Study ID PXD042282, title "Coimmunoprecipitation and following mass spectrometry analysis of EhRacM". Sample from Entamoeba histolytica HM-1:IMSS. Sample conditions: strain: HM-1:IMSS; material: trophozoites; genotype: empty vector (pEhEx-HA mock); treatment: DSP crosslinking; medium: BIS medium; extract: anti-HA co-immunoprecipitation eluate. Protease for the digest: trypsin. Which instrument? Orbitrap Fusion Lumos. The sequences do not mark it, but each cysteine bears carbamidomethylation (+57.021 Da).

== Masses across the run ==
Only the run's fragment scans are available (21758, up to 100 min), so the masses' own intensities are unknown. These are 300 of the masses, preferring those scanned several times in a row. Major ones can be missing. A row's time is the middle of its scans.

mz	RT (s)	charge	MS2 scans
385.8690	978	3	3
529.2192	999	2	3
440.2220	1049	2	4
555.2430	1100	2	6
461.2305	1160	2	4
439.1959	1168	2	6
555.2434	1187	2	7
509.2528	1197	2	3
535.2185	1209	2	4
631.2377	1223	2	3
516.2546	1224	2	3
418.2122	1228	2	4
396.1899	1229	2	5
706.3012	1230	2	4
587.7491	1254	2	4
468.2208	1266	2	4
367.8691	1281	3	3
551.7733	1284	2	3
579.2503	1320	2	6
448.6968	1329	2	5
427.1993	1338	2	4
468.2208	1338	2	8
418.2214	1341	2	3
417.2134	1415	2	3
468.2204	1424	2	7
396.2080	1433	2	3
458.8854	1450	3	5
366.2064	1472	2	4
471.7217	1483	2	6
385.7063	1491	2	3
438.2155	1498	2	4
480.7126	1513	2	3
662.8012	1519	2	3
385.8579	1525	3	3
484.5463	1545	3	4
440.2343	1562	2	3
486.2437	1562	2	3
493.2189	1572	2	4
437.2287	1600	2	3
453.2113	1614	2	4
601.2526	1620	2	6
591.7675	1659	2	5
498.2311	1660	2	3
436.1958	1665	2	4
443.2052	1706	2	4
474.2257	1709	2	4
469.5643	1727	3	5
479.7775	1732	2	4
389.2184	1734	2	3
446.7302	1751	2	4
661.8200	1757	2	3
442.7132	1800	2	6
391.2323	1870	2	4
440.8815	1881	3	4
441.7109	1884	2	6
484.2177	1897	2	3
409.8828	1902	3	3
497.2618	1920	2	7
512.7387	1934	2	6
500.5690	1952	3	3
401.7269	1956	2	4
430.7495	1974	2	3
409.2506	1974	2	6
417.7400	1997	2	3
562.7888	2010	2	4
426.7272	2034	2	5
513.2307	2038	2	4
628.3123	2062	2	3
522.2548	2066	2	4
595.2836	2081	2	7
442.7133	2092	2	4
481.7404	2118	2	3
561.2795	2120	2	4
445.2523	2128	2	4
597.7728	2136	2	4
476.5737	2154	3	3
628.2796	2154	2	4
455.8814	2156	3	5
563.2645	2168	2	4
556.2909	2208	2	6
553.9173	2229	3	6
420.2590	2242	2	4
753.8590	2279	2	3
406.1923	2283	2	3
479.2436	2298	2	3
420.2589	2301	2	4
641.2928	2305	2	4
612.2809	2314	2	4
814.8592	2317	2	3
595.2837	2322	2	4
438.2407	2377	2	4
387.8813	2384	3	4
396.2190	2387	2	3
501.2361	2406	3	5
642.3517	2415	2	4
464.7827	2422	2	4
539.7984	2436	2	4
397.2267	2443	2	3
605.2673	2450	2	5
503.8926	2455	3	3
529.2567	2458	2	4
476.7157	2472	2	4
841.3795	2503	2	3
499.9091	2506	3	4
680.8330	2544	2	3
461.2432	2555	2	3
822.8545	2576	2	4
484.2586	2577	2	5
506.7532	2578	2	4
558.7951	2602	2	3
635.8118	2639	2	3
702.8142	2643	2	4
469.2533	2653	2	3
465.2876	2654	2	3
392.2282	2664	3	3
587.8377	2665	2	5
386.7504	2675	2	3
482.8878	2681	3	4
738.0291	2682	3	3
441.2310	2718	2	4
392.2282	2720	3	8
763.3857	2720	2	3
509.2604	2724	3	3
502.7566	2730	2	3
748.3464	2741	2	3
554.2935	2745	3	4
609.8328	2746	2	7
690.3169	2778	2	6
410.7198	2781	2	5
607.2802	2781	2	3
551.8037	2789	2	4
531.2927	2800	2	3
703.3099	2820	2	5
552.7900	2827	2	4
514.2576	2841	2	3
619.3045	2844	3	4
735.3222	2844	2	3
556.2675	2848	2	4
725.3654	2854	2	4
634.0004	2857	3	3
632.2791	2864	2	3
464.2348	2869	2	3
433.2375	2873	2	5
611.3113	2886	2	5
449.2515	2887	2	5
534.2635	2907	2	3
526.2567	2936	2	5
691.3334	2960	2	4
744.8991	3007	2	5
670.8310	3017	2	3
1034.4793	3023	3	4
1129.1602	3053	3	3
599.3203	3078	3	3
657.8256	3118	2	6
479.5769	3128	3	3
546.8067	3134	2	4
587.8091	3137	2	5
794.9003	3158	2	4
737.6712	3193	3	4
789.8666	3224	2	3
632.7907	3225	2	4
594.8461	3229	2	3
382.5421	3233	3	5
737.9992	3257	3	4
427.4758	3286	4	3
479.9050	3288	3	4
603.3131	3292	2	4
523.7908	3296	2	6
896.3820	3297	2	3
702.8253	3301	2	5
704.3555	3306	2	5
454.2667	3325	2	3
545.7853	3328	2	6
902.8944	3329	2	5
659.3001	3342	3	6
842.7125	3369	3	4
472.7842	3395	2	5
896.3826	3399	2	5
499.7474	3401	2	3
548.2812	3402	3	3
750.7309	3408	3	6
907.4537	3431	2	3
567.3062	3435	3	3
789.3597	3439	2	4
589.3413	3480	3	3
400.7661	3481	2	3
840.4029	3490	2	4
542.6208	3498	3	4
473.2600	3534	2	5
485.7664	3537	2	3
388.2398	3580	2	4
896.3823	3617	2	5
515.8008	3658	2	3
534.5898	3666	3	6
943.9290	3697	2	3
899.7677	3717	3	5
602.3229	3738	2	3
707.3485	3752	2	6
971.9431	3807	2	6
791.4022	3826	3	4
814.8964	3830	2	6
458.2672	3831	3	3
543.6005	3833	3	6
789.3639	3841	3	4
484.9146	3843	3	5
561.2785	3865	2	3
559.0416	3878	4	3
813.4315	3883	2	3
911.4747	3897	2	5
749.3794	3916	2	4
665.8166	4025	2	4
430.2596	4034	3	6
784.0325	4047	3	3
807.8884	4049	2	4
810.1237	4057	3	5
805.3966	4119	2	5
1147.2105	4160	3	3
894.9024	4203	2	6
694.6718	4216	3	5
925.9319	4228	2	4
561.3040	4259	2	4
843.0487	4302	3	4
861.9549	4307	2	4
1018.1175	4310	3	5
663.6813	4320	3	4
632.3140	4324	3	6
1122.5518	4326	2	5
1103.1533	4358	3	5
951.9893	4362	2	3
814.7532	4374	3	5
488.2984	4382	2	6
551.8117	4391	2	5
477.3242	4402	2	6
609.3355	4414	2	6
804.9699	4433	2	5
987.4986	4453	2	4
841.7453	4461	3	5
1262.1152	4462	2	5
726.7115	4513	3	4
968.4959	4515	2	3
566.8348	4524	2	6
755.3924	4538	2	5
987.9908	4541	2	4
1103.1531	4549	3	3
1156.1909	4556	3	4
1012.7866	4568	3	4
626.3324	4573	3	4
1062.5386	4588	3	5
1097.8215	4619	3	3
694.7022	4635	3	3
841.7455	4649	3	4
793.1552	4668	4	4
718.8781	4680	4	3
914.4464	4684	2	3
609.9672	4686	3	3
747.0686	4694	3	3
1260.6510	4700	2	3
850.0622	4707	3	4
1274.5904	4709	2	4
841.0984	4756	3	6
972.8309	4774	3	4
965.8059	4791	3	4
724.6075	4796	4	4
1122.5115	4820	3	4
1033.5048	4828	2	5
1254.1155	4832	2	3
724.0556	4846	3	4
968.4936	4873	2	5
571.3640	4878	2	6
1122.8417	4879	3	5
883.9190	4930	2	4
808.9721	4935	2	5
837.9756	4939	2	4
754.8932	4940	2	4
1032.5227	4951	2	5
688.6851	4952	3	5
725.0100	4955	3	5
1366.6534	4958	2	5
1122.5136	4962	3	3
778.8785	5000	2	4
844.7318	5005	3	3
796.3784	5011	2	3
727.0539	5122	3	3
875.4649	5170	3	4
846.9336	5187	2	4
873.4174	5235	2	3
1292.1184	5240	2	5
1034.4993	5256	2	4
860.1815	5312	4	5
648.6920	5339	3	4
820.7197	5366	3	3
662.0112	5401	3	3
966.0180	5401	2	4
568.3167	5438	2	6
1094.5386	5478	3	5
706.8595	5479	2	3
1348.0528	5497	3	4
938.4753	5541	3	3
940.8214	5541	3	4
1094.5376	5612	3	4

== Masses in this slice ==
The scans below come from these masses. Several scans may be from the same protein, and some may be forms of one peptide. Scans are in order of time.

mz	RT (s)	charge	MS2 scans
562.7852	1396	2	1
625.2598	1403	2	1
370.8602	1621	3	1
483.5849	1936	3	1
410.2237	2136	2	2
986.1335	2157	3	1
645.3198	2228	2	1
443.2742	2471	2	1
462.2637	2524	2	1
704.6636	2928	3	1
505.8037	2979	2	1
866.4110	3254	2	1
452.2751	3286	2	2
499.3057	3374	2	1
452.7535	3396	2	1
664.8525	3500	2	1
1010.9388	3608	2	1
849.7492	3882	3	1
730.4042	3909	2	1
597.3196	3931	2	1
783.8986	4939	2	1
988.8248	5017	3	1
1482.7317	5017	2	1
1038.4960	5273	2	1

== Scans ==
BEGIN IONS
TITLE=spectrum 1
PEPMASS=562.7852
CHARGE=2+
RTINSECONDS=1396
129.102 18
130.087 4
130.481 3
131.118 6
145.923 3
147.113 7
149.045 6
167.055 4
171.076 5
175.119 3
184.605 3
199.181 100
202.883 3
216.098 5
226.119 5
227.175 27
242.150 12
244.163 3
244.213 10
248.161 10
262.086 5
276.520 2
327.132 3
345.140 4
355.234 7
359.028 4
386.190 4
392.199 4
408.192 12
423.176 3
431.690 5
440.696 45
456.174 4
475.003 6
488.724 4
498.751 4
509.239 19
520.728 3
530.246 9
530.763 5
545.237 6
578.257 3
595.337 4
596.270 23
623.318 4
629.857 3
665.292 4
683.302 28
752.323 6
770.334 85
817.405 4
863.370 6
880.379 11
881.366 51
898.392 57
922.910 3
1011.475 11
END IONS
Proposed sequence: LLQSSSTCTK (99%)
Protein: Coatomer subunit gamma (EHI_012500, A0A8U0WP21)
Peaks accounted for:
129.102 y1-H2O
130.087 y1-NH3
147.113 y1
199.181 a2
216.098 int. QS
227.175 b2
242.150 int. LQ
248.161 y2
262.086 int. TC
355.234 b3
408.192 y3
440.696 y8-H2O(2+)
509.239 y4
578.257 y5-H2O
596.270 y5
665.292 y6-H2O
683.302 y6
752.323 y7-H2O
770.334 y7
880.379 y8-H2O
881.366 y8-NH3
898.392 y8
1011.475 y9

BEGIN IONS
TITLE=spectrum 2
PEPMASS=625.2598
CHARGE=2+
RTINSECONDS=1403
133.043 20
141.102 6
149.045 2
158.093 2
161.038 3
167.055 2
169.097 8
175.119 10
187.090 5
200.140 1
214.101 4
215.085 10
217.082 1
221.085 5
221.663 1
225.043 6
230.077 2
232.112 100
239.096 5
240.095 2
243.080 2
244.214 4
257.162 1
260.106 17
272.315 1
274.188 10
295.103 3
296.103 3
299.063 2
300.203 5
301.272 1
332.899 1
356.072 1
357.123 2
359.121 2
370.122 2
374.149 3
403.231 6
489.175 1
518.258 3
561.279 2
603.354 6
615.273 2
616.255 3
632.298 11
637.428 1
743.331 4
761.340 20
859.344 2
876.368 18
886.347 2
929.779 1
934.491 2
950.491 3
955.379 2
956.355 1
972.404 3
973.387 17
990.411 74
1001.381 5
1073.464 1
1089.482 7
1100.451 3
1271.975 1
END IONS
Proposed sequence: CVNDENDEVR (99%)
Protein: Coatomer subunit gamma (EHI_012500, A0A8U0WP21)
Peaks accounted for:
133.043 a1
158.093 y1-NH3
175.119 y1
230.077 int. ND
232.112 a2
257.162 y2-NH3
260.106 b2
274.188 y2
357.123 b3-NH3
359.121 int. NDE
374.149 b3
403.231 y3
489.175 b4
518.258 y4
615.273 y5-NH3
616.255 precursor-H2O(2+)
632.298 y5
743.331 y6-H2O
761.340 y6
859.344 y7-NH3
876.368 y7
972.404 y8-H2O
973.387 y8-NH3
990.411 y8
1089.482 y9

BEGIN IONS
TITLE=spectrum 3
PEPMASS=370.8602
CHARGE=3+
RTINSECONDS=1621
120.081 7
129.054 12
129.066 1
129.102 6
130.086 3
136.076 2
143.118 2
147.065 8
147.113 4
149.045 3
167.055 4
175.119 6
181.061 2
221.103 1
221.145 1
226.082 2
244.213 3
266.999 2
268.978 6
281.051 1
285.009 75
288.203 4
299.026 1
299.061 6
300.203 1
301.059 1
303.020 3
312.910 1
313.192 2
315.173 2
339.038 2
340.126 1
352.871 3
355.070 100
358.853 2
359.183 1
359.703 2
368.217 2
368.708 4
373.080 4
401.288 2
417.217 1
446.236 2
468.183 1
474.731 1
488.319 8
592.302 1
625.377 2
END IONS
Proposed sequence: QNDQHSLLR (90%)
Protein: Coatomer subunit gamma (EHI_012500, A0A8U0WP21)
Peaks accounted for:
175.119 y1
226.082 b2-NH3
288.203 y2
313.192 y5(2+)
340.126 b3-H2O
368.217 y6-H2O(2+)
368.708 y6-NH3(2+)
401.288 y3
468.183 b4-H2O
488.319 y4
625.377 y5

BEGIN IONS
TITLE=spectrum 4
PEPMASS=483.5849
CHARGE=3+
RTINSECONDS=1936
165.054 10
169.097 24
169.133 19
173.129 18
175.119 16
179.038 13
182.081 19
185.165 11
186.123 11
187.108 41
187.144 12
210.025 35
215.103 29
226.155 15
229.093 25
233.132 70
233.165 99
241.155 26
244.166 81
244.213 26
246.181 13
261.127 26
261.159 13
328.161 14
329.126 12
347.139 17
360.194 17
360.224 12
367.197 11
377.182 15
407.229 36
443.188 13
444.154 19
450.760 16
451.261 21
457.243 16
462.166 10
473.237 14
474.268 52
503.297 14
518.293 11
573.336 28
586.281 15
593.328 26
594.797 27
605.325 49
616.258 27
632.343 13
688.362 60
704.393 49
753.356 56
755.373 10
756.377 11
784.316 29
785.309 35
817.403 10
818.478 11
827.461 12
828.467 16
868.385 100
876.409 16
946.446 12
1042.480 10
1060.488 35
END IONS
Proposed sequence: FIKNEEDVNNVK (99%)
Protein: Coatomer subunit gamma (EHI_012500, A0A8U0WP21)
Peaks accounted for:
186.123 b3-H2O(2+)
233.165 a2
246.181 y2
261.159 b2
328.161 int. VNN
360.224 y3
443.188 int. DVNN
457.243 y4-NH3
474.268 y4
503.297 b4
573.336 y5
586.281 y10-NH3(2+)
594.797 y10(2+)
632.343 b5
688.362 y6
817.403 y7
876.409 b7
946.446 y8
1042.480 y9-H2O
1060.488 y9
Another precursor seems to contribute: VDCSVYPK/2 at m/z 484.23, with b2 215.103, y2 244.166, y3 407.229, b4 462.166, y5 593.328, y6 753.356, y7 868.385

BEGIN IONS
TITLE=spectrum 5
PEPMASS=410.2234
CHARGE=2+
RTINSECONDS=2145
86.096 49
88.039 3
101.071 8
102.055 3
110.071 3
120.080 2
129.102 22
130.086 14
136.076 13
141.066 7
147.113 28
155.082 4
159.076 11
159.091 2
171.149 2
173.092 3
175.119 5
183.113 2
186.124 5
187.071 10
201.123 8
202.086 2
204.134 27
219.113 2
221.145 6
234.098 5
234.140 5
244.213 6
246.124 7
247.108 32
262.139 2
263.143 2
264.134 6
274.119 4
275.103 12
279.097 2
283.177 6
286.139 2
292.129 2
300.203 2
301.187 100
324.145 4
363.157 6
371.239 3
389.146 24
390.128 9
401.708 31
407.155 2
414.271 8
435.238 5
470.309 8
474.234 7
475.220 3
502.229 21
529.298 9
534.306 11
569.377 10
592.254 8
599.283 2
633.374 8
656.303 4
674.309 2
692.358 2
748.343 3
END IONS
Proposed sequence: GEVVM[Oxidation]IR (95%)
Protein: Coatomer subunit gamma (EHI_012500, A0A8U0WP21)
Peaks accounted for:
86.096 imm(L/I)
102.055 imm(E)
159.076 a2
175.119 y1
187.071 b2
286.139 b3
371.239 y3-CH4SO
401.708 precursor-NH3(2+)
435.238 y3
470.309 y4-CH4SO
475.220 int. EVVM[Oxidation]
534.306 y4
569.377 y5-CH4SO
633.374 y5
Another precursor seems to contribute: QYDIPGK/2 at m/z 410.71, with y1 147.113, y2 204.134, b2 292.129, y3 301.187, b3 407.155, y4 414.271, y5 529.298, y6 692.358

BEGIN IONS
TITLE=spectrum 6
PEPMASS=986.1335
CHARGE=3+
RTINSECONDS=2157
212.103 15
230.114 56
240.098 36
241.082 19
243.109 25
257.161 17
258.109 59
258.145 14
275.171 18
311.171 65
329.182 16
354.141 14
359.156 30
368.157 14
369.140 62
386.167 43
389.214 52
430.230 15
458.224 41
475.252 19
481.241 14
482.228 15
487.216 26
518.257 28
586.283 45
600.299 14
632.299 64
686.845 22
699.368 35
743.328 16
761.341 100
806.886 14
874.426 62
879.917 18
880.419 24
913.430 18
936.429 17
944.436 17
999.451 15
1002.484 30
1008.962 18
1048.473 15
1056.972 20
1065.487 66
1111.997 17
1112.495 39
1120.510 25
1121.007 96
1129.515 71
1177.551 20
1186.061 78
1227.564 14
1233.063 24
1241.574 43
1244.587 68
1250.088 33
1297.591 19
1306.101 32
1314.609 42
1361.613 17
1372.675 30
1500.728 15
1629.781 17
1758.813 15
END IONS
Proposed sequence: VTQEQIQNQEEEQKNQQIENENQK (99%)
Protein: Coatomer subunit gamma (EHI_012500, A0A8U0WP21)
Peaks accounted for:
212.103 int. TQ-H2O
230.114 int. TQ
240.098 int. QE-H2O
243.109 int. QN
257.161 y2-H2O
258.109 int. QE
258.145 y2-NH3
275.171 y2
311.171 b3-H2O
329.182 b3
359.156 int. TQE
368.157 int. QEQ-H2O
386.167 int. QEQ
389.214 y3
430.230 a4
458.224 b4
487.216 int. TQEQ
518.257 y4
586.283 b5
632.299 y5
686.845 y11(2+)
699.368 b6
743.328 y6-H2O
761.341 y6
806.886 y13-NH3(2+)
874.426 y7
879.917 y14(2+)
880.419 y14(2+) M+1
944.436 y15(2+)
1002.484 y8
1056.972 y17-NH3(2+)
1065.487 y17(2+)
1120.510 y18-H2O(2+)
1121.007 y18-NH3(2+)
1129.515 y18(2+)
1177.551 y19-NH3(2+)
1186.061 y19(2+)
1227.564 y10-NH3
1241.574 y20-NH3(2+)
1244.587 y10
1250.088 y20(2+)
1306.101 y21-NH3(2+)
1314.609 y21(2+)
1372.675 y11
1500.728 y12
1629.781 y13
1758.813 y14

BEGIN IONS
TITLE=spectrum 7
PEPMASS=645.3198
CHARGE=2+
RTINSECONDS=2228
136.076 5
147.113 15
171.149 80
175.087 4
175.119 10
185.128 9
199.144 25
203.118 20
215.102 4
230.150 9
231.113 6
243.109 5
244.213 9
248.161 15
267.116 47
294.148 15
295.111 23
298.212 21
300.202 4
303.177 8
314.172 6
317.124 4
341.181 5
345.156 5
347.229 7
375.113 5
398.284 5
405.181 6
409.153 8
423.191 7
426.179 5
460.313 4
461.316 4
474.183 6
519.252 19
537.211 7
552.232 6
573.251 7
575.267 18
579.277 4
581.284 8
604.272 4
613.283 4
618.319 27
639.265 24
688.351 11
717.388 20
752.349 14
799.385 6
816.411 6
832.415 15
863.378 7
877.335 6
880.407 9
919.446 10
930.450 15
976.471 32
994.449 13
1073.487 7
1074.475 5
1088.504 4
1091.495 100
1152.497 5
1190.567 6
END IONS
Proposed sequence: VVDGSDVVSEGAR (99%)
Protein: Coatomer subunit gamma (EHI_012500, A0A8U0WP21)
Peaks accounted for:
171.149 a2
175.119 y1
199.144 b2
215.102 int. VD
303.177 y3
314.172 b3
375.113 int. DGSD
519.252 y5
573.251 b6
618.319 y6
717.388 y7
832.415 y8
919.446 y9
976.471 y10
1073.487 y11-H2O
1074.475 y11-NH3
1091.495 y11
1190.567 y12
Another precursor seems to contribute: M[Oxidation]FNQLSEEM[Oxidation]K/2 at m/z 644.78, with y1 147.113, y2 294.148, b2 295.111, b3 409.153, y3 423.191, b4 537.211, y4 552.232, y5 639.265, y6 752.349, y7 880.407, y8 994.449

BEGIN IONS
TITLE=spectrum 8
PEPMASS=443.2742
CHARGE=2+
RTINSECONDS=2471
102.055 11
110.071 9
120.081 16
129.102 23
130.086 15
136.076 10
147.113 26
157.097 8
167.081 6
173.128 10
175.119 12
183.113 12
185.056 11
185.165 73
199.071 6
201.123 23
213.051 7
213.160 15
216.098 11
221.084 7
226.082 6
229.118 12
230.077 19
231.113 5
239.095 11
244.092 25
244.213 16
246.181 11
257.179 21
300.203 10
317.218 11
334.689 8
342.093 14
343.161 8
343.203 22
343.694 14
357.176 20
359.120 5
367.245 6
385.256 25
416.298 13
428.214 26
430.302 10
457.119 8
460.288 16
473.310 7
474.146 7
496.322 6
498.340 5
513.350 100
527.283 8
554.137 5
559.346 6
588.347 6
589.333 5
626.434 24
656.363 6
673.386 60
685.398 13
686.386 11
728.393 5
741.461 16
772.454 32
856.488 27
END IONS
Proposed sequence: IVNELAVK (99%)
Protein: Coatomer subunit gamma (EHI_012500, A0A8U0WP21)
Peaks accounted for:
102.055 imm(E)
129.102 y1-H2O
130.086 y1-NH3
147.113 y1
185.165 a2
213.160 b2
246.181 y2
317.218 y3
357.176 int. NEL
428.214 int. NELA
430.302 y4
559.346 y5
656.363 y6-NH3
673.386 y6
772.454 y7
Another precursor seems to contribute: LDNEDDLPLRK/3 at m/z 443.23, with b2 229.118, b3 343.161, y3 416.298, y4 513.350, y5 626.434, y6 741.461, y7 856.488

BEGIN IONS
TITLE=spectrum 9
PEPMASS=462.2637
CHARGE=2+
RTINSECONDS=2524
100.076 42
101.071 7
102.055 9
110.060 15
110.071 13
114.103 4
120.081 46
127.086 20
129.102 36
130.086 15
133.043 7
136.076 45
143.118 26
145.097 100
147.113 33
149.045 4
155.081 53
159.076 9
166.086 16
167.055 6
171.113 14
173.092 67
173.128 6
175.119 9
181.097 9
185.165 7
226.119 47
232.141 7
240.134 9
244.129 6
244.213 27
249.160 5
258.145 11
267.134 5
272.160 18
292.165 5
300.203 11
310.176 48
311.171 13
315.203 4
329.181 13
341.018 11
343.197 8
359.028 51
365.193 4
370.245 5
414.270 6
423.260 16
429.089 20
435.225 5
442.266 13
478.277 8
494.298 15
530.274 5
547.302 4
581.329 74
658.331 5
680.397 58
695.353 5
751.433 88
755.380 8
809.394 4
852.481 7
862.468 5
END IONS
Proposed sequence: ATAVSALYK (99%)
Protein: Coatomer subunit gamma (EHI_012500, A0A8U0WP21)
Peaks accounted for:
129.102 y1-H2O
130.086 y1-NH3
136.076 imm(Y)
143.118 int. AV-CO
145.097 a2
147.113 y1
155.081 b2-H2O
159.076 int. SA
171.113 int. AV
173.092 b2
226.119 b3-H2O
240.134 int. AVS-H2O
244.129 b3
258.145 int. AVS
272.160 int. TAV
292.165 y2-H2O
310.176 y2
315.203 a4
329.181 int. AVSA
343.197 b4
423.260 y3
435.225 int. SALY
494.298 y4
581.329 y5
680.397 y6
751.433 y7
852.481 y8

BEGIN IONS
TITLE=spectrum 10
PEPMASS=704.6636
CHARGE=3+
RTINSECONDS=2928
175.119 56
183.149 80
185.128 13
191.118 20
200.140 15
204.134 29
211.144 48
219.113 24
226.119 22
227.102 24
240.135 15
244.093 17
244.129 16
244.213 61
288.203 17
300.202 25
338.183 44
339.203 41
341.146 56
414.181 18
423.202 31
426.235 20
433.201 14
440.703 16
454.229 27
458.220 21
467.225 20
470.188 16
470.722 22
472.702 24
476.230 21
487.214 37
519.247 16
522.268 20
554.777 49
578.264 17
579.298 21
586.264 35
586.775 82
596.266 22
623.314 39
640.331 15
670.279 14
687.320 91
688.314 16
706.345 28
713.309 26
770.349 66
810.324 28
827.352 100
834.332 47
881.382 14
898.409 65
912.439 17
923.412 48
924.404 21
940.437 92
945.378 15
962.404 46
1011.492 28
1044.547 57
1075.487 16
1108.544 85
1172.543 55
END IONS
Proposed sequence: DKNEPENIPLQM[Oxidation]TYTM[Oxidation]R (99%)
Protein: Coatomer subunit gamma (EHI_012500, A0A8U0WP21)
Peaks accounted for:
175.119 y1
183.149 int. IP-CO
211.144 int. IP
226.119 b2-H2O
227.102 b2-NH3
244.093 int. NE
244.129 b2
339.203 int. PLQ
341.146 b3-NH3
414.181 b7(2+)
423.202 y3
454.229 int. PENI
470.188 b4-NH3
470.722 b8(2+)
472.702 y7-H2O(2+)
487.214 b4
519.247 b9(2+)
522.268 y4-CH4SO
554.777 y9-CH4SO(2+)
578.264 y9-NH3(2+)
586.264 y4
586.775 y9(2+)
623.314 y5-CH4SO
713.309 b6
770.349 y6-CH4SO
810.324 b7-NH3
827.352 b7
898.409 y7-CH4SO
912.439 a8
923.412 b8-NH3
940.437 b8
945.378 y7-NH3
962.404 y7
1011.492 y8-CH4SO
1075.487 y8
1108.544 y9-CH4SO
1172.543 y9

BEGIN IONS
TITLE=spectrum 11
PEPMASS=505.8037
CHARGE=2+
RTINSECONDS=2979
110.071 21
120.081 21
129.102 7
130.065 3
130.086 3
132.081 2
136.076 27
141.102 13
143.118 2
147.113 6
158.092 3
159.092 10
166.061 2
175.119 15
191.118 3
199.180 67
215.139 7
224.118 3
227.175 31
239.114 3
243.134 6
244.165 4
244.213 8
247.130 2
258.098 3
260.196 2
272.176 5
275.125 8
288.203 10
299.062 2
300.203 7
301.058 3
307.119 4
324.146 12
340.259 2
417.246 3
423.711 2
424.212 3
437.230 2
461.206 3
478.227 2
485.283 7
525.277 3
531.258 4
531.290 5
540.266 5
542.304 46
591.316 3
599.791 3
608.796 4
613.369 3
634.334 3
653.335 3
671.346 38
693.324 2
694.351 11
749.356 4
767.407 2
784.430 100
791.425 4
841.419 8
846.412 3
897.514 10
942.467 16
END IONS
Proposed sequence: IILEGPNVR (99%)
Protein: Coatomer subunit gamma (EHI_012500, A0A8U0WP21)
Peaks accounted for:
158.092 y1-NH3
175.119 y1
199.180 a2
215.139 int. LE-CO
227.175 b2
243.134 int. LE
340.259 b3
485.283 y4
525.277 y5-NH3
542.304 y5
653.335 y6-H2O
671.346 y6
767.407 y7-NH3
784.430 y7
897.514 y8

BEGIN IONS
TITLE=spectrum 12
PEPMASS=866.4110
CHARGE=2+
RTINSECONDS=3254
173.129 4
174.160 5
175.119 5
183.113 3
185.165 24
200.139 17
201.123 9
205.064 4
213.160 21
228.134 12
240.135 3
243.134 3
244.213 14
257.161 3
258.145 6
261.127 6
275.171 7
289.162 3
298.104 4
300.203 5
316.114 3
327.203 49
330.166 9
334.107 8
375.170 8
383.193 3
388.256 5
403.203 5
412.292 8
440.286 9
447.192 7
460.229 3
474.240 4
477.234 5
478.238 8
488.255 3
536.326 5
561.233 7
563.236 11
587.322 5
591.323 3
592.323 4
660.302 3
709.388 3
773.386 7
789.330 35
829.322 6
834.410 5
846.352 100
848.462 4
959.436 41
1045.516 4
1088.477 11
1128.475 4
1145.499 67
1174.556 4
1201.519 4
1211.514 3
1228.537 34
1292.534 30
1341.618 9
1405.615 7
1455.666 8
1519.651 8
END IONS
Proposed sequence: VINIM[Oxidation]GEIGPECNNR (99%)
Protein: Coatomer subunit gamma (EHI_012500, A0A8U0WP21)
Peaks accounted for:
175.119 y1
185.165 a2
200.139 int. IN-CO
205.064 int. M[Oxidation]G
213.160 b2
228.134 int. IN
243.134 int. EI
261.127 int. IM[Oxidation]
289.162 y2
327.203 b3
334.107 int. M[Oxidation]GE
375.170 int. NIM[Oxidation]
403.203 y3
412.292 a4
440.286 b4
447.192 int. IM[Oxidation]GE
488.255 int. INIM[Oxidation]
563.236 y4
587.322 b5
709.388 b7-CH4SO
773.386 b7
789.330 y6
829.322 y7-NH3
834.410 precursor-CH4SO(2+)
846.352 y7
959.436 y8
1088.477 y9
1128.475 y10-NH3
1145.499 y10
1228.537 y11-CH4SO
1292.534 y11
1341.618 y12-CH4SO
1405.615 y12
1455.666 y13-CH4SO
1519.651 y13

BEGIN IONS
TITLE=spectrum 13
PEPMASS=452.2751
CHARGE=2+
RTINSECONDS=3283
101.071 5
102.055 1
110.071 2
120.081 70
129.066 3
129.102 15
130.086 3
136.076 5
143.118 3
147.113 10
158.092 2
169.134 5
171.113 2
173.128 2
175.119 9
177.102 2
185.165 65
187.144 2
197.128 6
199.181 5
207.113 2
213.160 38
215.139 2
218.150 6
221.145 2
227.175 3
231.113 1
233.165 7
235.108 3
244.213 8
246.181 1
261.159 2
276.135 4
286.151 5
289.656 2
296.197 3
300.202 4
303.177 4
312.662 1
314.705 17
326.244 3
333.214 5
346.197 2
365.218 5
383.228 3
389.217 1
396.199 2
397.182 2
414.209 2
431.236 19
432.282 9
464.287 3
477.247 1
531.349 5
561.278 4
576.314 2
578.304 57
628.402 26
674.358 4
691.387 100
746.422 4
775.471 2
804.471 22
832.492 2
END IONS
Proposed sequence: VLLFQQR (99%)
Protein: Coatomer subunit gamma (EHI_012500, A0A8U0WP21)
Peaks accounted for:
101.071 imm(Q)
120.081 imm(F)
158.092 y1-NH3
175.119 y1
185.165 a2
199.181 int. LL-CO
213.160 b2
227.175 int. LL
233.165 int. LF-CO
261.159 int. LF
276.135 int. FQ
286.151 y2-NH3
289.656 y4(2+)
303.177 y2
326.244 b3
346.197 y5(2+)
389.217 int. LFQ
414.209 y3-NH3
431.236 y3
561.278 y4-NH3
578.304 y4
674.358 y5-NH3
691.387 y5
804.471 y6

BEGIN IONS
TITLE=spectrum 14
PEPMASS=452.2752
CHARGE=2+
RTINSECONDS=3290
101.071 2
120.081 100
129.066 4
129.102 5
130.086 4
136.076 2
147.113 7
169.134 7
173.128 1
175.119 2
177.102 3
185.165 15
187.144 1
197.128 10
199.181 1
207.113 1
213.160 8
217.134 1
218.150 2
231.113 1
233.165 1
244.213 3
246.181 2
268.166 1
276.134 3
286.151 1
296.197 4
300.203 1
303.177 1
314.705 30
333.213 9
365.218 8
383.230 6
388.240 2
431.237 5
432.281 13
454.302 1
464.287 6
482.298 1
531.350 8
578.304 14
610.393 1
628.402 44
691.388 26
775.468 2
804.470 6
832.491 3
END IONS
The same precursor as scan 13 and at about the same time. Recurring here: scan 13's b2, y1, y2, y3, y4, y5 and y6.
Proposed sequence: VLLFQQR (99%)
Protein: Coatomer subunit gamma (EHI_012500, A0A8U0WP21)
Peaks accounted for:
101.071 imm(Q)
120.081 imm(F)
175.119 y1
185.165 a2
213.160 b2
276.134 int. FQ
286.151 y2-NH3
303.177 y2
431.237 y3
578.304 y4
691.388 y5
804.470 y6

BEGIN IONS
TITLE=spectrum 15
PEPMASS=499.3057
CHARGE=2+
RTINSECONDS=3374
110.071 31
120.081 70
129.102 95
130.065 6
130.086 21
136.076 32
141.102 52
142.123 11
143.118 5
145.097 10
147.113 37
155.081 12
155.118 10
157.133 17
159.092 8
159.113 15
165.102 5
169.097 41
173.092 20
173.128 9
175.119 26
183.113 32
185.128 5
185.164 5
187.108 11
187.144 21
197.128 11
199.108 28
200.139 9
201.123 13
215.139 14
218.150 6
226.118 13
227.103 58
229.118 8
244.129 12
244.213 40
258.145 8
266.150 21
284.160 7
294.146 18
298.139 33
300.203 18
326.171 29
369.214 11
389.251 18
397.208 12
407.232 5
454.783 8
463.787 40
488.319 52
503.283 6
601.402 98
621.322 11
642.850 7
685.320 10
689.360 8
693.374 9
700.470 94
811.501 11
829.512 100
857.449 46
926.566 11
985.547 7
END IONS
Proposed sequence: APEVIVTLR (99%)
Protein: Coatomer subunit gamma (EHI_012500, A0A8U0WP21)
Peaks accounted for:
141.102 a2
169.097 b2
175.119 y1
298.139 b3
326.171 int. PEV
369.214 a4
389.251 y3
397.208 b4
454.783 y8-H2O(2+)
463.787 y8(2+)
488.319 y4
601.402 y5
700.470 y6
811.501 y7-H2O
829.512 y7
926.566 y8
Another precursor seems to contribute: ITALDKPAWNLEK/3 at m/z 500.28, with y1 147.113, b2 215.139, y4 503.283, y5 689.360, y7 857.449, y8 985.547

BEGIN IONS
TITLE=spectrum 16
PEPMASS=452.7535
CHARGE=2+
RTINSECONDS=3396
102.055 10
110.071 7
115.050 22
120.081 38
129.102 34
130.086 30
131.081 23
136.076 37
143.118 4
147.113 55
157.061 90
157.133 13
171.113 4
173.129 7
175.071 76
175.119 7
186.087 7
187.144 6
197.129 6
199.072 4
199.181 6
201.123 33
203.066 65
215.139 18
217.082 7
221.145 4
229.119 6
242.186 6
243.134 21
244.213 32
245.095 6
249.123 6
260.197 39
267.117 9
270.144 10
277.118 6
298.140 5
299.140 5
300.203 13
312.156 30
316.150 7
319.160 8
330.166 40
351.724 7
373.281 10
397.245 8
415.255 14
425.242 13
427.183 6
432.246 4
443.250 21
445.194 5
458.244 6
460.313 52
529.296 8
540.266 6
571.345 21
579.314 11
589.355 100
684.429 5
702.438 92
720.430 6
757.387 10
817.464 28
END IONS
Proposed sequence: SDIESLIK (99%)
Protein: Coatomer subunit gamma (EHI_012500, A0A8U0WP21)
Peaks accounted for:
102.055 imm(E)
129.102 y1-H2O
130.086 y1-NH3
147.113 y1
173.129 int. SL-CO
175.071 a2
199.072 int. ES-H2O
201.123 int. SL
203.066 b2
215.139 int. IE-CO
217.082 int. ES
229.119 int. DI
242.186 y2-H2O
243.134 int. IE
260.197 y2
298.140 b3-H2O
312.156 int. IES-H2O
316.150 b3
330.166 int. IES
351.724 y6(2+)
373.281 y3
427.183 b4-H2O
443.250 int. IESL
445.194 b4
460.313 y4
571.345 y5-H2O
589.355 y5
684.429 y6-H2O
702.438 y6
817.464 y7

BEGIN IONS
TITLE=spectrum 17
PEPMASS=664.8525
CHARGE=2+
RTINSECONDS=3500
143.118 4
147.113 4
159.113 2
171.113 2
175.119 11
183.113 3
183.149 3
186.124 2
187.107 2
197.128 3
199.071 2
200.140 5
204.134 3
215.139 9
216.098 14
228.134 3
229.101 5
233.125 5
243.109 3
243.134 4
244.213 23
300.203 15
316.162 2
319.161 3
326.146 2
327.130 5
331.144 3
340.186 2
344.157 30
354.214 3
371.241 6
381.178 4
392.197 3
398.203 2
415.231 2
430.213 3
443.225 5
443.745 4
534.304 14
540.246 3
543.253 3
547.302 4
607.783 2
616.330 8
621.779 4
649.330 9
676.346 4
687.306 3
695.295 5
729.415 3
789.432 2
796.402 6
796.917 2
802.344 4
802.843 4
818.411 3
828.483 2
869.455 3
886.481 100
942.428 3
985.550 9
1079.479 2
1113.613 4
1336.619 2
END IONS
Proposed sequence: TNQVPIEVCIR (99%)
Protein: Coatomer subunit gamma (EHI_012500, A0A8U0WP21)
Peaks accounted for:
175.119 y1
197.128 int. VP
199.071 b2-NH3
200.140 int. QV-CO
215.139 int. IE-CO
216.098 b2
228.134 int. QV
243.109 int. NQ
243.134 int. IE
316.162 a3
326.146 b3-H2O
327.130 b3-NH3
340.186 int. PIE
344.157 b3
415.231 a4
443.225 b4
443.745 y7(2+)
547.302 y4
676.346 y5
789.432 y6
869.455 y7-NH3
886.481 y7
985.550 y8
1113.613 y9
Another precursor seems to contribute: GRVDDSGPASHYM[Oxidation]VDANAFDYPVR/4 at m/z 664.55, with y3 371.241, y4 534.304, b5 543.253, y5 649.330, b7 687.306, y6 796.402, b10 942.428

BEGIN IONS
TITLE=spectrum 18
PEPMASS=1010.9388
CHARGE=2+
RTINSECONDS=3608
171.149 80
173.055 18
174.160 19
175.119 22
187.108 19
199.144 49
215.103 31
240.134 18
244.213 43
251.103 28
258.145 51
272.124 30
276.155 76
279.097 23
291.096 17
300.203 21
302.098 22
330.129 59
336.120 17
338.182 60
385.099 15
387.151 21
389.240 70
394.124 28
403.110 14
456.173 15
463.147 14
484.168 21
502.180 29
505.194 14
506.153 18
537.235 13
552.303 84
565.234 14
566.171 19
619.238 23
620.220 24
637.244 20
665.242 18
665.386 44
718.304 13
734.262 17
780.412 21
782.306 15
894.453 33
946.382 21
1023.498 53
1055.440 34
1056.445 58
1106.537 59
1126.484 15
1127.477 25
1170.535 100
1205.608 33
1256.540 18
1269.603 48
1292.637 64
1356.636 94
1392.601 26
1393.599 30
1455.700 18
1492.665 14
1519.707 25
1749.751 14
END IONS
Proposed sequence: GDVDDYSVM[Oxidation]ENDLYIEK (99%)
Protein: Coatomer subunit gamma (EHI_012500, A0A8U0WP21)
Peaks accounted for:
173.055 b2
187.108 int. SV
215.103 int. DV
251.103 int. YS
258.145 y2-H2O
272.124 b3
276.155 y2
279.097 int. DY
330.129 int. DVD
387.151 b4
389.240 y3
394.124 int. DDY
484.168 b5-H2O
502.180 b5
506.153 int. M[Oxidation]END
552.303 y4
637.244 a6
665.242 b6
665.386 y5
734.262 b7-H2O
780.412 y6
894.453 y7
1023.498 y8
1106.537 y9-CH4SO
1170.535 y9
1205.608 y10-CH4SO
1269.603 y10
1292.637 y11-CH4SO
1356.636 y11
1455.700 y12-CH4SO
1519.707 y12
1749.751 y14

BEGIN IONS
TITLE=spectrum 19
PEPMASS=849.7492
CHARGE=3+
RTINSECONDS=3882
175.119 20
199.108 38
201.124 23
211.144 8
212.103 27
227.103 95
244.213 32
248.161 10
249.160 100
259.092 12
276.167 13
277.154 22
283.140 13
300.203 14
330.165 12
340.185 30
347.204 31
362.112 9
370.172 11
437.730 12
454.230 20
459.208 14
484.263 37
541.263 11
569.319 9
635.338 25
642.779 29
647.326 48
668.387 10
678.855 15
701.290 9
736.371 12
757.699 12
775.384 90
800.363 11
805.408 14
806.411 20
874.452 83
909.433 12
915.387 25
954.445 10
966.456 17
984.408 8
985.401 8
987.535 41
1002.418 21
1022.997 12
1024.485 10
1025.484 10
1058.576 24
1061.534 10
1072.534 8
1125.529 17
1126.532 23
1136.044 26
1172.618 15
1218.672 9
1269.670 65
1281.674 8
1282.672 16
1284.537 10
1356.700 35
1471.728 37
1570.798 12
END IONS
Proposed sequence: YLPEINSCVDSPNALVQYHATR (99%)
Protein: Coatomer subunit gamma (EHI_012500, A0A8U0WP21)
Peaks accounted for:
175.119 y1
199.108 int. PE-CO
211.144 int. LP
212.103 int. PN
227.103 int. PE
249.160 a2
276.167 y2
277.154 b2
283.140 int. PNA
340.185 int. LPE
347.204 y3
362.112 int. NSC
370.172 int. SPNA
437.730 y7(2+)
454.230 int. PEIN
484.263 y4
541.263 int. PEINS
635.338 y11(2+)
647.326 y5
678.855 y12(2+)
701.290 int. PEINSC
736.371 y13(2+)
757.699 y20(3+)
775.384 y6
874.452 y7
909.433 y16(2+)
966.456 y17(2+)
987.535 y8
1022.997 y18(2+)
1058.576 y9
1136.044 y20(2+)
1172.618 y10
1269.670 y11
1356.700 y12
1471.728 y13
1570.798 y14

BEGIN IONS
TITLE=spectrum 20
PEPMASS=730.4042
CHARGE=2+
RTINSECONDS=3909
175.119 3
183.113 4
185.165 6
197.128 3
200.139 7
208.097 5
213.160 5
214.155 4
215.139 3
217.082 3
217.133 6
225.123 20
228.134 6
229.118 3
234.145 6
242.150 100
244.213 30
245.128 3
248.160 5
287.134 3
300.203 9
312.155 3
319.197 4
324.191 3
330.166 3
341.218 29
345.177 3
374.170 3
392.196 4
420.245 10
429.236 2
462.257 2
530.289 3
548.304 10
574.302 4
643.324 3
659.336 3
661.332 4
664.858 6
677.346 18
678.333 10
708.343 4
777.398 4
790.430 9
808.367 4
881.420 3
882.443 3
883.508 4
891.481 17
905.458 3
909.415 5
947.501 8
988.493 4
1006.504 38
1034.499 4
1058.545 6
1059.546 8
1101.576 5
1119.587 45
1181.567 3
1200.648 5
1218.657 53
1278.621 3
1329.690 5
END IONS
Proposed sequence: IQVLDTIEQTATK (99%)
Protein: Coatomer subunit gamma (EHI_012500, A0A8U0WP21)
Peaks accounted for:
185.165 int. VL-CO
197.128 int. TI-H2O
200.139 int. QV-CO
213.160 int. VL
214.155 a2
215.139 int. TI
217.082 int. DT
225.123 b2-NH3
228.134 int. QV
229.118 int. LD
242.150 b2
248.160 y2
312.155 int. LDT-H2O
319.197 y3
324.191 b3-NH3
330.166 int. LDT
341.218 b3
420.245 y4
429.236 int. VLDT
530.289 y5-H2O
548.304 y5
659.336 y6-H2O
664.858 y12-H2O(2+)
677.346 y6
790.430 y7
891.481 y8
988.493 y9-H2O
1006.504 y9
1101.576 y10-H2O
1119.587 y10
1200.648 y11-H2O
1218.657 y11
1329.690 y12-NH3

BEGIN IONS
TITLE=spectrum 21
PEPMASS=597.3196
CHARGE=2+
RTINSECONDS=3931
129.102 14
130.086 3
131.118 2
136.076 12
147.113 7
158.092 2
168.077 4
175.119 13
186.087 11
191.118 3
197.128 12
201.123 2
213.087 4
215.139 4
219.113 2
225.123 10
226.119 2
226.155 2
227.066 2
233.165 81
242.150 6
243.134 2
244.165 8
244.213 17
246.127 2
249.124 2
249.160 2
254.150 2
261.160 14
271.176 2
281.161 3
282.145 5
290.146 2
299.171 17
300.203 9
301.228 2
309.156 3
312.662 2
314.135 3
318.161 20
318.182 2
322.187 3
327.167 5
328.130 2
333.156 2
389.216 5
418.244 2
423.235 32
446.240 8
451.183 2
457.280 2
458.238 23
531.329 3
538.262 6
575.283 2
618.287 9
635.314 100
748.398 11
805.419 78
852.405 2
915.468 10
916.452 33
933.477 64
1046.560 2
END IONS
Proposed sequence: FIQGLPDTFR (99%)
Protein: Coatomer subunit gamma (EHI_012500, A0A8U0WP21)
Peaks accounted for:
158.092 y1-NH3
175.119 y1
186.087 int. QG
213.087 int. PD
233.165 a2
242.150 int. IQ
249.124 int. TF
261.160 b2
299.171 int. IQG
309.156 y5-H2O(2+)
314.135 int. PDT
318.161 y5(2+)
322.187 y2
389.216 b3
418.244 a4
423.235 y3
446.240 b4
458.238 y8-H2O(2+)
538.262 y4
618.287 y5-NH3
635.314 y5
748.398 y6
805.419 y7
915.468 y8-H2O
916.452 y8-NH3
933.477 y8
1046.560 y9

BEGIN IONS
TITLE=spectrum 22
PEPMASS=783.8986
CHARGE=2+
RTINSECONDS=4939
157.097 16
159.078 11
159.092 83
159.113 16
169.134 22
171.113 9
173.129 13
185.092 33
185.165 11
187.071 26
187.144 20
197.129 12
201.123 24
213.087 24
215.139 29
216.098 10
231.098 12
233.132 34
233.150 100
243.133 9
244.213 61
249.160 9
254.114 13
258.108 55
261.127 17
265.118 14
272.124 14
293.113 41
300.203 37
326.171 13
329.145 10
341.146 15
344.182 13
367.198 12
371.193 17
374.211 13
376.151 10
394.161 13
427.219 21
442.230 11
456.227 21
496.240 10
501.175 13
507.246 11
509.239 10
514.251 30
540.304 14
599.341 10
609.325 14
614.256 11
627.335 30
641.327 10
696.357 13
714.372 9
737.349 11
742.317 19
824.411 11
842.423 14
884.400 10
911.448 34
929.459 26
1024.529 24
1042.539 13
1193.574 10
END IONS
Proposed sequence: SPSLELSQSLYETL (99%)
Protein: Coatomer subunit gamma (EHI_012500, A0A8U0WP21)
Peaks accounted for:
157.097 a2
185.092 b2
215.139 y2-H2O
233.150 y2
254.114 b3-H2O
272.124 b3
344.182 y3-H2O
367.198 b4-H2O
376.151 int. YET-H2O
394.161 int. YET
427.219 int. PSLE
496.240 b5-H2O
507.246 y4-H2O
514.251 b5
540.304 int. PSLEL
599.341 a6
609.325 b6-H2O
627.335 b6
696.357 b7-H2O
714.372 b7
824.411 b8-H2O
842.423 b8
911.448 b9-H2O
929.459 b9
1024.529 b10-H2O
1042.539 b10

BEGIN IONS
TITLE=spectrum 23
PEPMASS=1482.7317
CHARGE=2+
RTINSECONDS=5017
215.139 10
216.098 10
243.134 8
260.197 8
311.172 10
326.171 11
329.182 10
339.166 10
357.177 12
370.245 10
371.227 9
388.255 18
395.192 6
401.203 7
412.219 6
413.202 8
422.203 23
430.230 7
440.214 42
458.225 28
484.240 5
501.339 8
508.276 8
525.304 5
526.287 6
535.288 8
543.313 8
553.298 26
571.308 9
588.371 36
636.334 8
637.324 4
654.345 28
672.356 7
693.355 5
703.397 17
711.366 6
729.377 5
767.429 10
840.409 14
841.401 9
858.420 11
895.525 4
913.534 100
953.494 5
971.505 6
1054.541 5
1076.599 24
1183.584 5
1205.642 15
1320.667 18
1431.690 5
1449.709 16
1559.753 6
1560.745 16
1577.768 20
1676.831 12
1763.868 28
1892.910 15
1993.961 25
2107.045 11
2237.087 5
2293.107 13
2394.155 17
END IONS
Proposed sequence: EINTITGELTESVQEDEYPLDSIQIK (99%)
Protein: Coatomer subunit gamma (EHI_012500, A0A8U0WP21)
Peaks accounted for:
215.139 a2
216.098 int. NT
243.134 b2
260.197 y2
326.171 int. PLD
329.182 a3
339.166 b3-H2O
357.177 b3
370.245 y3-H2O
371.227 y3-NH3
388.255 y3
401.203 int. ITGE
413.202 int. PLDS
430.230 a4
440.214 b4-H2O
458.225 b4
501.339 y4
526.287 int. PLDSI
543.313 a5
553.298 b5-H2O
571.308 b5
588.371 y5
654.345 b6-H2O
672.356 b6
703.397 y6
711.366 b7-H2O
729.377 b7
840.409 b8-H2O
841.401 b8-NH3
858.420 b8
895.525 y8-H2O
913.534 y8
953.494 b9-H2O
971.505 b9
1054.541 b10-H2O
1076.599 y9
1183.584 b11-H2O
1205.642 y10
1320.667 y11
1431.690 y12-H2O
1449.709 y12
1559.753 y13-H2O
1560.745 y13-NH3
1577.768 y13
1676.831 y14
1763.868 y15
1892.910 y16
1993.961 y17
2107.045 y18
2293.107 y20
2394.155 y21

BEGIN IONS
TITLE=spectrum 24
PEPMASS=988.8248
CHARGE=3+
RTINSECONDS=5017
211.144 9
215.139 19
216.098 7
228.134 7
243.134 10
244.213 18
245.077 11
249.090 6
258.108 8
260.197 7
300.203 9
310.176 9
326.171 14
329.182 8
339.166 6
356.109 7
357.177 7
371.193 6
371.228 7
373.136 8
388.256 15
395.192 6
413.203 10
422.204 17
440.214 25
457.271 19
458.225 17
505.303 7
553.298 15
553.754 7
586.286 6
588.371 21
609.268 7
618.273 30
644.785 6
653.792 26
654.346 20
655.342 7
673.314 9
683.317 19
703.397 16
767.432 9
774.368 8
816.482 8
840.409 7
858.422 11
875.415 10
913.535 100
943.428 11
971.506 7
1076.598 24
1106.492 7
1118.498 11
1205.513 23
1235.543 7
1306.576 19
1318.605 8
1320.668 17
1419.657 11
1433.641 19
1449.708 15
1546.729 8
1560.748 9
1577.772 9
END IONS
The same neutral mass as scan 23, in a different charge state and at about the same time. Recurring here: that scan's y3, y5, y6, y8, y9, y11, y12 and y13.
Proposed sequence: EINTITGELTESVQEDEYPLDSIQIK (99%)
Protein: Coatomer subunit gamma (EHI_012500, A0A8U0WP21)
Peaks accounted for:
211.144 int. PL
215.139 a2
216.098 int. NT
228.134 int. IN
243.134 b2
245.077 int. ED
258.108 int. QE
260.197 y2
326.171 int. PLD
329.182 a3
339.166 b3-H2O
357.177 b3
371.228 y3-NH3
373.136 int. QED
388.256 y3
413.203 int. PLDS
440.214 b4-H2O
457.271 y8(2+)
458.225 b4
553.298 b5-H2O
588.371 y5
654.346 b6-H2O
703.397 y6
816.482 y7
840.409 b8-H2O
858.422 b8
913.535 y8
971.506 b9
1076.598 y9
1320.668 y11
1449.708 y12
1560.748 y13-NH3
1577.772 y13

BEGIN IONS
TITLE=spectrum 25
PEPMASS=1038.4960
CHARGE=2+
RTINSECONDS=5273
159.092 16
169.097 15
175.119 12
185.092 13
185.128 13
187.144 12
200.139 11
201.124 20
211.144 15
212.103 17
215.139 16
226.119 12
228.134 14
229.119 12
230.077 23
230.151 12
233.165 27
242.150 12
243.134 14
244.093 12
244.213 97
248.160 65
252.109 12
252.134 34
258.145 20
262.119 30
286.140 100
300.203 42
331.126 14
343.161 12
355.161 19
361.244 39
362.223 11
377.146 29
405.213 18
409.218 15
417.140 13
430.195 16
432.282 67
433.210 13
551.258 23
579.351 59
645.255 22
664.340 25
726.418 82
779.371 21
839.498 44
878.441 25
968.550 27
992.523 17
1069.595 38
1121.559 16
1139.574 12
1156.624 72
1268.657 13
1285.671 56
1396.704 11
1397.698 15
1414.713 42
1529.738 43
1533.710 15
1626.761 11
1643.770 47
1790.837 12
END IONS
Proposed sequence: GDIFNDEESTEIFFALTK (99%)
Protein: Coatomer subunit gamma (EHI_012500, A0A8U0WP21)
Peaks accounted for:
185.128 int. AL
187.144 int. LT-CO
201.124 int. DI-CO
215.139 int. LT
229.119 int. DI
230.077 int. ND
230.151 y2-H2O
243.134 int. EI
248.160 y2
258.145 a3
262.119 int. FN
286.140 b3
361.244 y3
377.146 int. FND
405.213 a4
432.282 y4
433.210 b4
579.351 y5
645.255 b6-NH3
726.418 y6
839.498 y7
968.550 y8
1069.595 y9
1156.624 y10
1268.657 y11-NH3
1285.671 y11
1396.704 y12-H2O
1397.698 y12-NH3
1414.713 y12
1529.738 y13
1626.761 y14-NH3
1643.770 y14
1790.837 y15

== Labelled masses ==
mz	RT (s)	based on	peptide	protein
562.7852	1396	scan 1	LLQSSSTCTK	Coatomer subunit gamma (A0A8U0WP21)
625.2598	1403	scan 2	CVNDENDEVR	Coatomer subunit gamma (A0A8U0WP21)
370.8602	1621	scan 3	QNDQHSLLR	Coatomer subunit gamma (A0A8U0WP21)
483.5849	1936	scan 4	FIKNEEDVNNVK	Coatomer subunit gamma (A0A8U0WP21)
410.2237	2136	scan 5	GEVVM[Oxidation]IR	Coatomer subunit gamma (A0A8U0WP21)
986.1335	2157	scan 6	VTQEQIQNQEEEQKNQQIENENQK	Coatomer subunit gamma (A0A8U0WP21)
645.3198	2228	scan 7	VVDGSDVVSEGAR	Coatomer subunit gamma (A0A8U0WP21)
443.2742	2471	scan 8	IVNELAVK	Coatomer subunit gamma (A0A8U0WP21)
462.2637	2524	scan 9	ATAVSALYK	Coatomer subunit gamma (A0A8U0WP21)
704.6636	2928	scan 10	DKNEPENIPLQM[Oxidation]TYTM[Oxidation]R	Coatomer subunit gamma (A0A8U0WP21)
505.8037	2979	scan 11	IILEGPNVR	Coatomer subunit gamma (A0A8U0WP21)
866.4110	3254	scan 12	VINIM[Oxidation]GEIGPECNNR	Coatomer subunit gamma (A0A8U0WP21)
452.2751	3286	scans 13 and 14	VLLFQQR	Coatomer subunit gamma (A0A8U0WP21)
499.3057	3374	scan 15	APEVIVTLR	Coatomer subunit gamma (A0A8U0WP21)
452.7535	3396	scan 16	SDIESLIK	Coatomer subunit gamma (A0A8U0WP21)
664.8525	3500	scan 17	TNQVPIEVCIR	Coatomer subunit gamma (A0A8U0WP21)
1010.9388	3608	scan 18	GDVDDYSVM[Oxidation]ENDLYIEK	Coatomer subunit gamma (A0A8U0WP21)
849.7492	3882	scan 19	YLPEINSCVDSPNALVQYHATR	Coatomer subunit gamma (A0A8U0WP21)
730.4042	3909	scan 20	IQVLDTIEQTATK	Coatomer subunit gamma (A0A8U0WP21)
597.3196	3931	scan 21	FIQGLPDTFR	Coatomer subunit gamma (A0A8U0WP21)
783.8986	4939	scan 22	SPSLELSQSLYETL	Coatomer subunit gamma (A0A8U0WP21)
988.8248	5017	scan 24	EINTITGELTESVQEDEYPLDSIQIK	Coatomer subunit gamma (A0A8U0WP21)
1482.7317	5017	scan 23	EINTITGELTESVQEDEYPLDSIQIK	Coatomer subunit gamma (A0A8U0WP21)
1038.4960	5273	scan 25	GDIFNDEESTEIFFALTK	Coatomer subunit gamma (A0A8U0WP21)

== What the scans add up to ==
- Scans 1, 2, 3, 4, 5, 6, 7, 8, 9, 10, 11, 12, 13, 14, 15, 16, 17, 18, 19, 20, 21, 22, 23, 24 and 25: 23 peptides of Coatomer subunit gamma (EHI_012500, A0A8U0WP21). These scans cover residues 8-31, 58-75, 174-195, 202-210, 288-297, 303-327, 360-382, 447-461, 472-501, 507-516, 572-595, 691-733, 786-798, 810-816 and 824-848 of its 848 residues.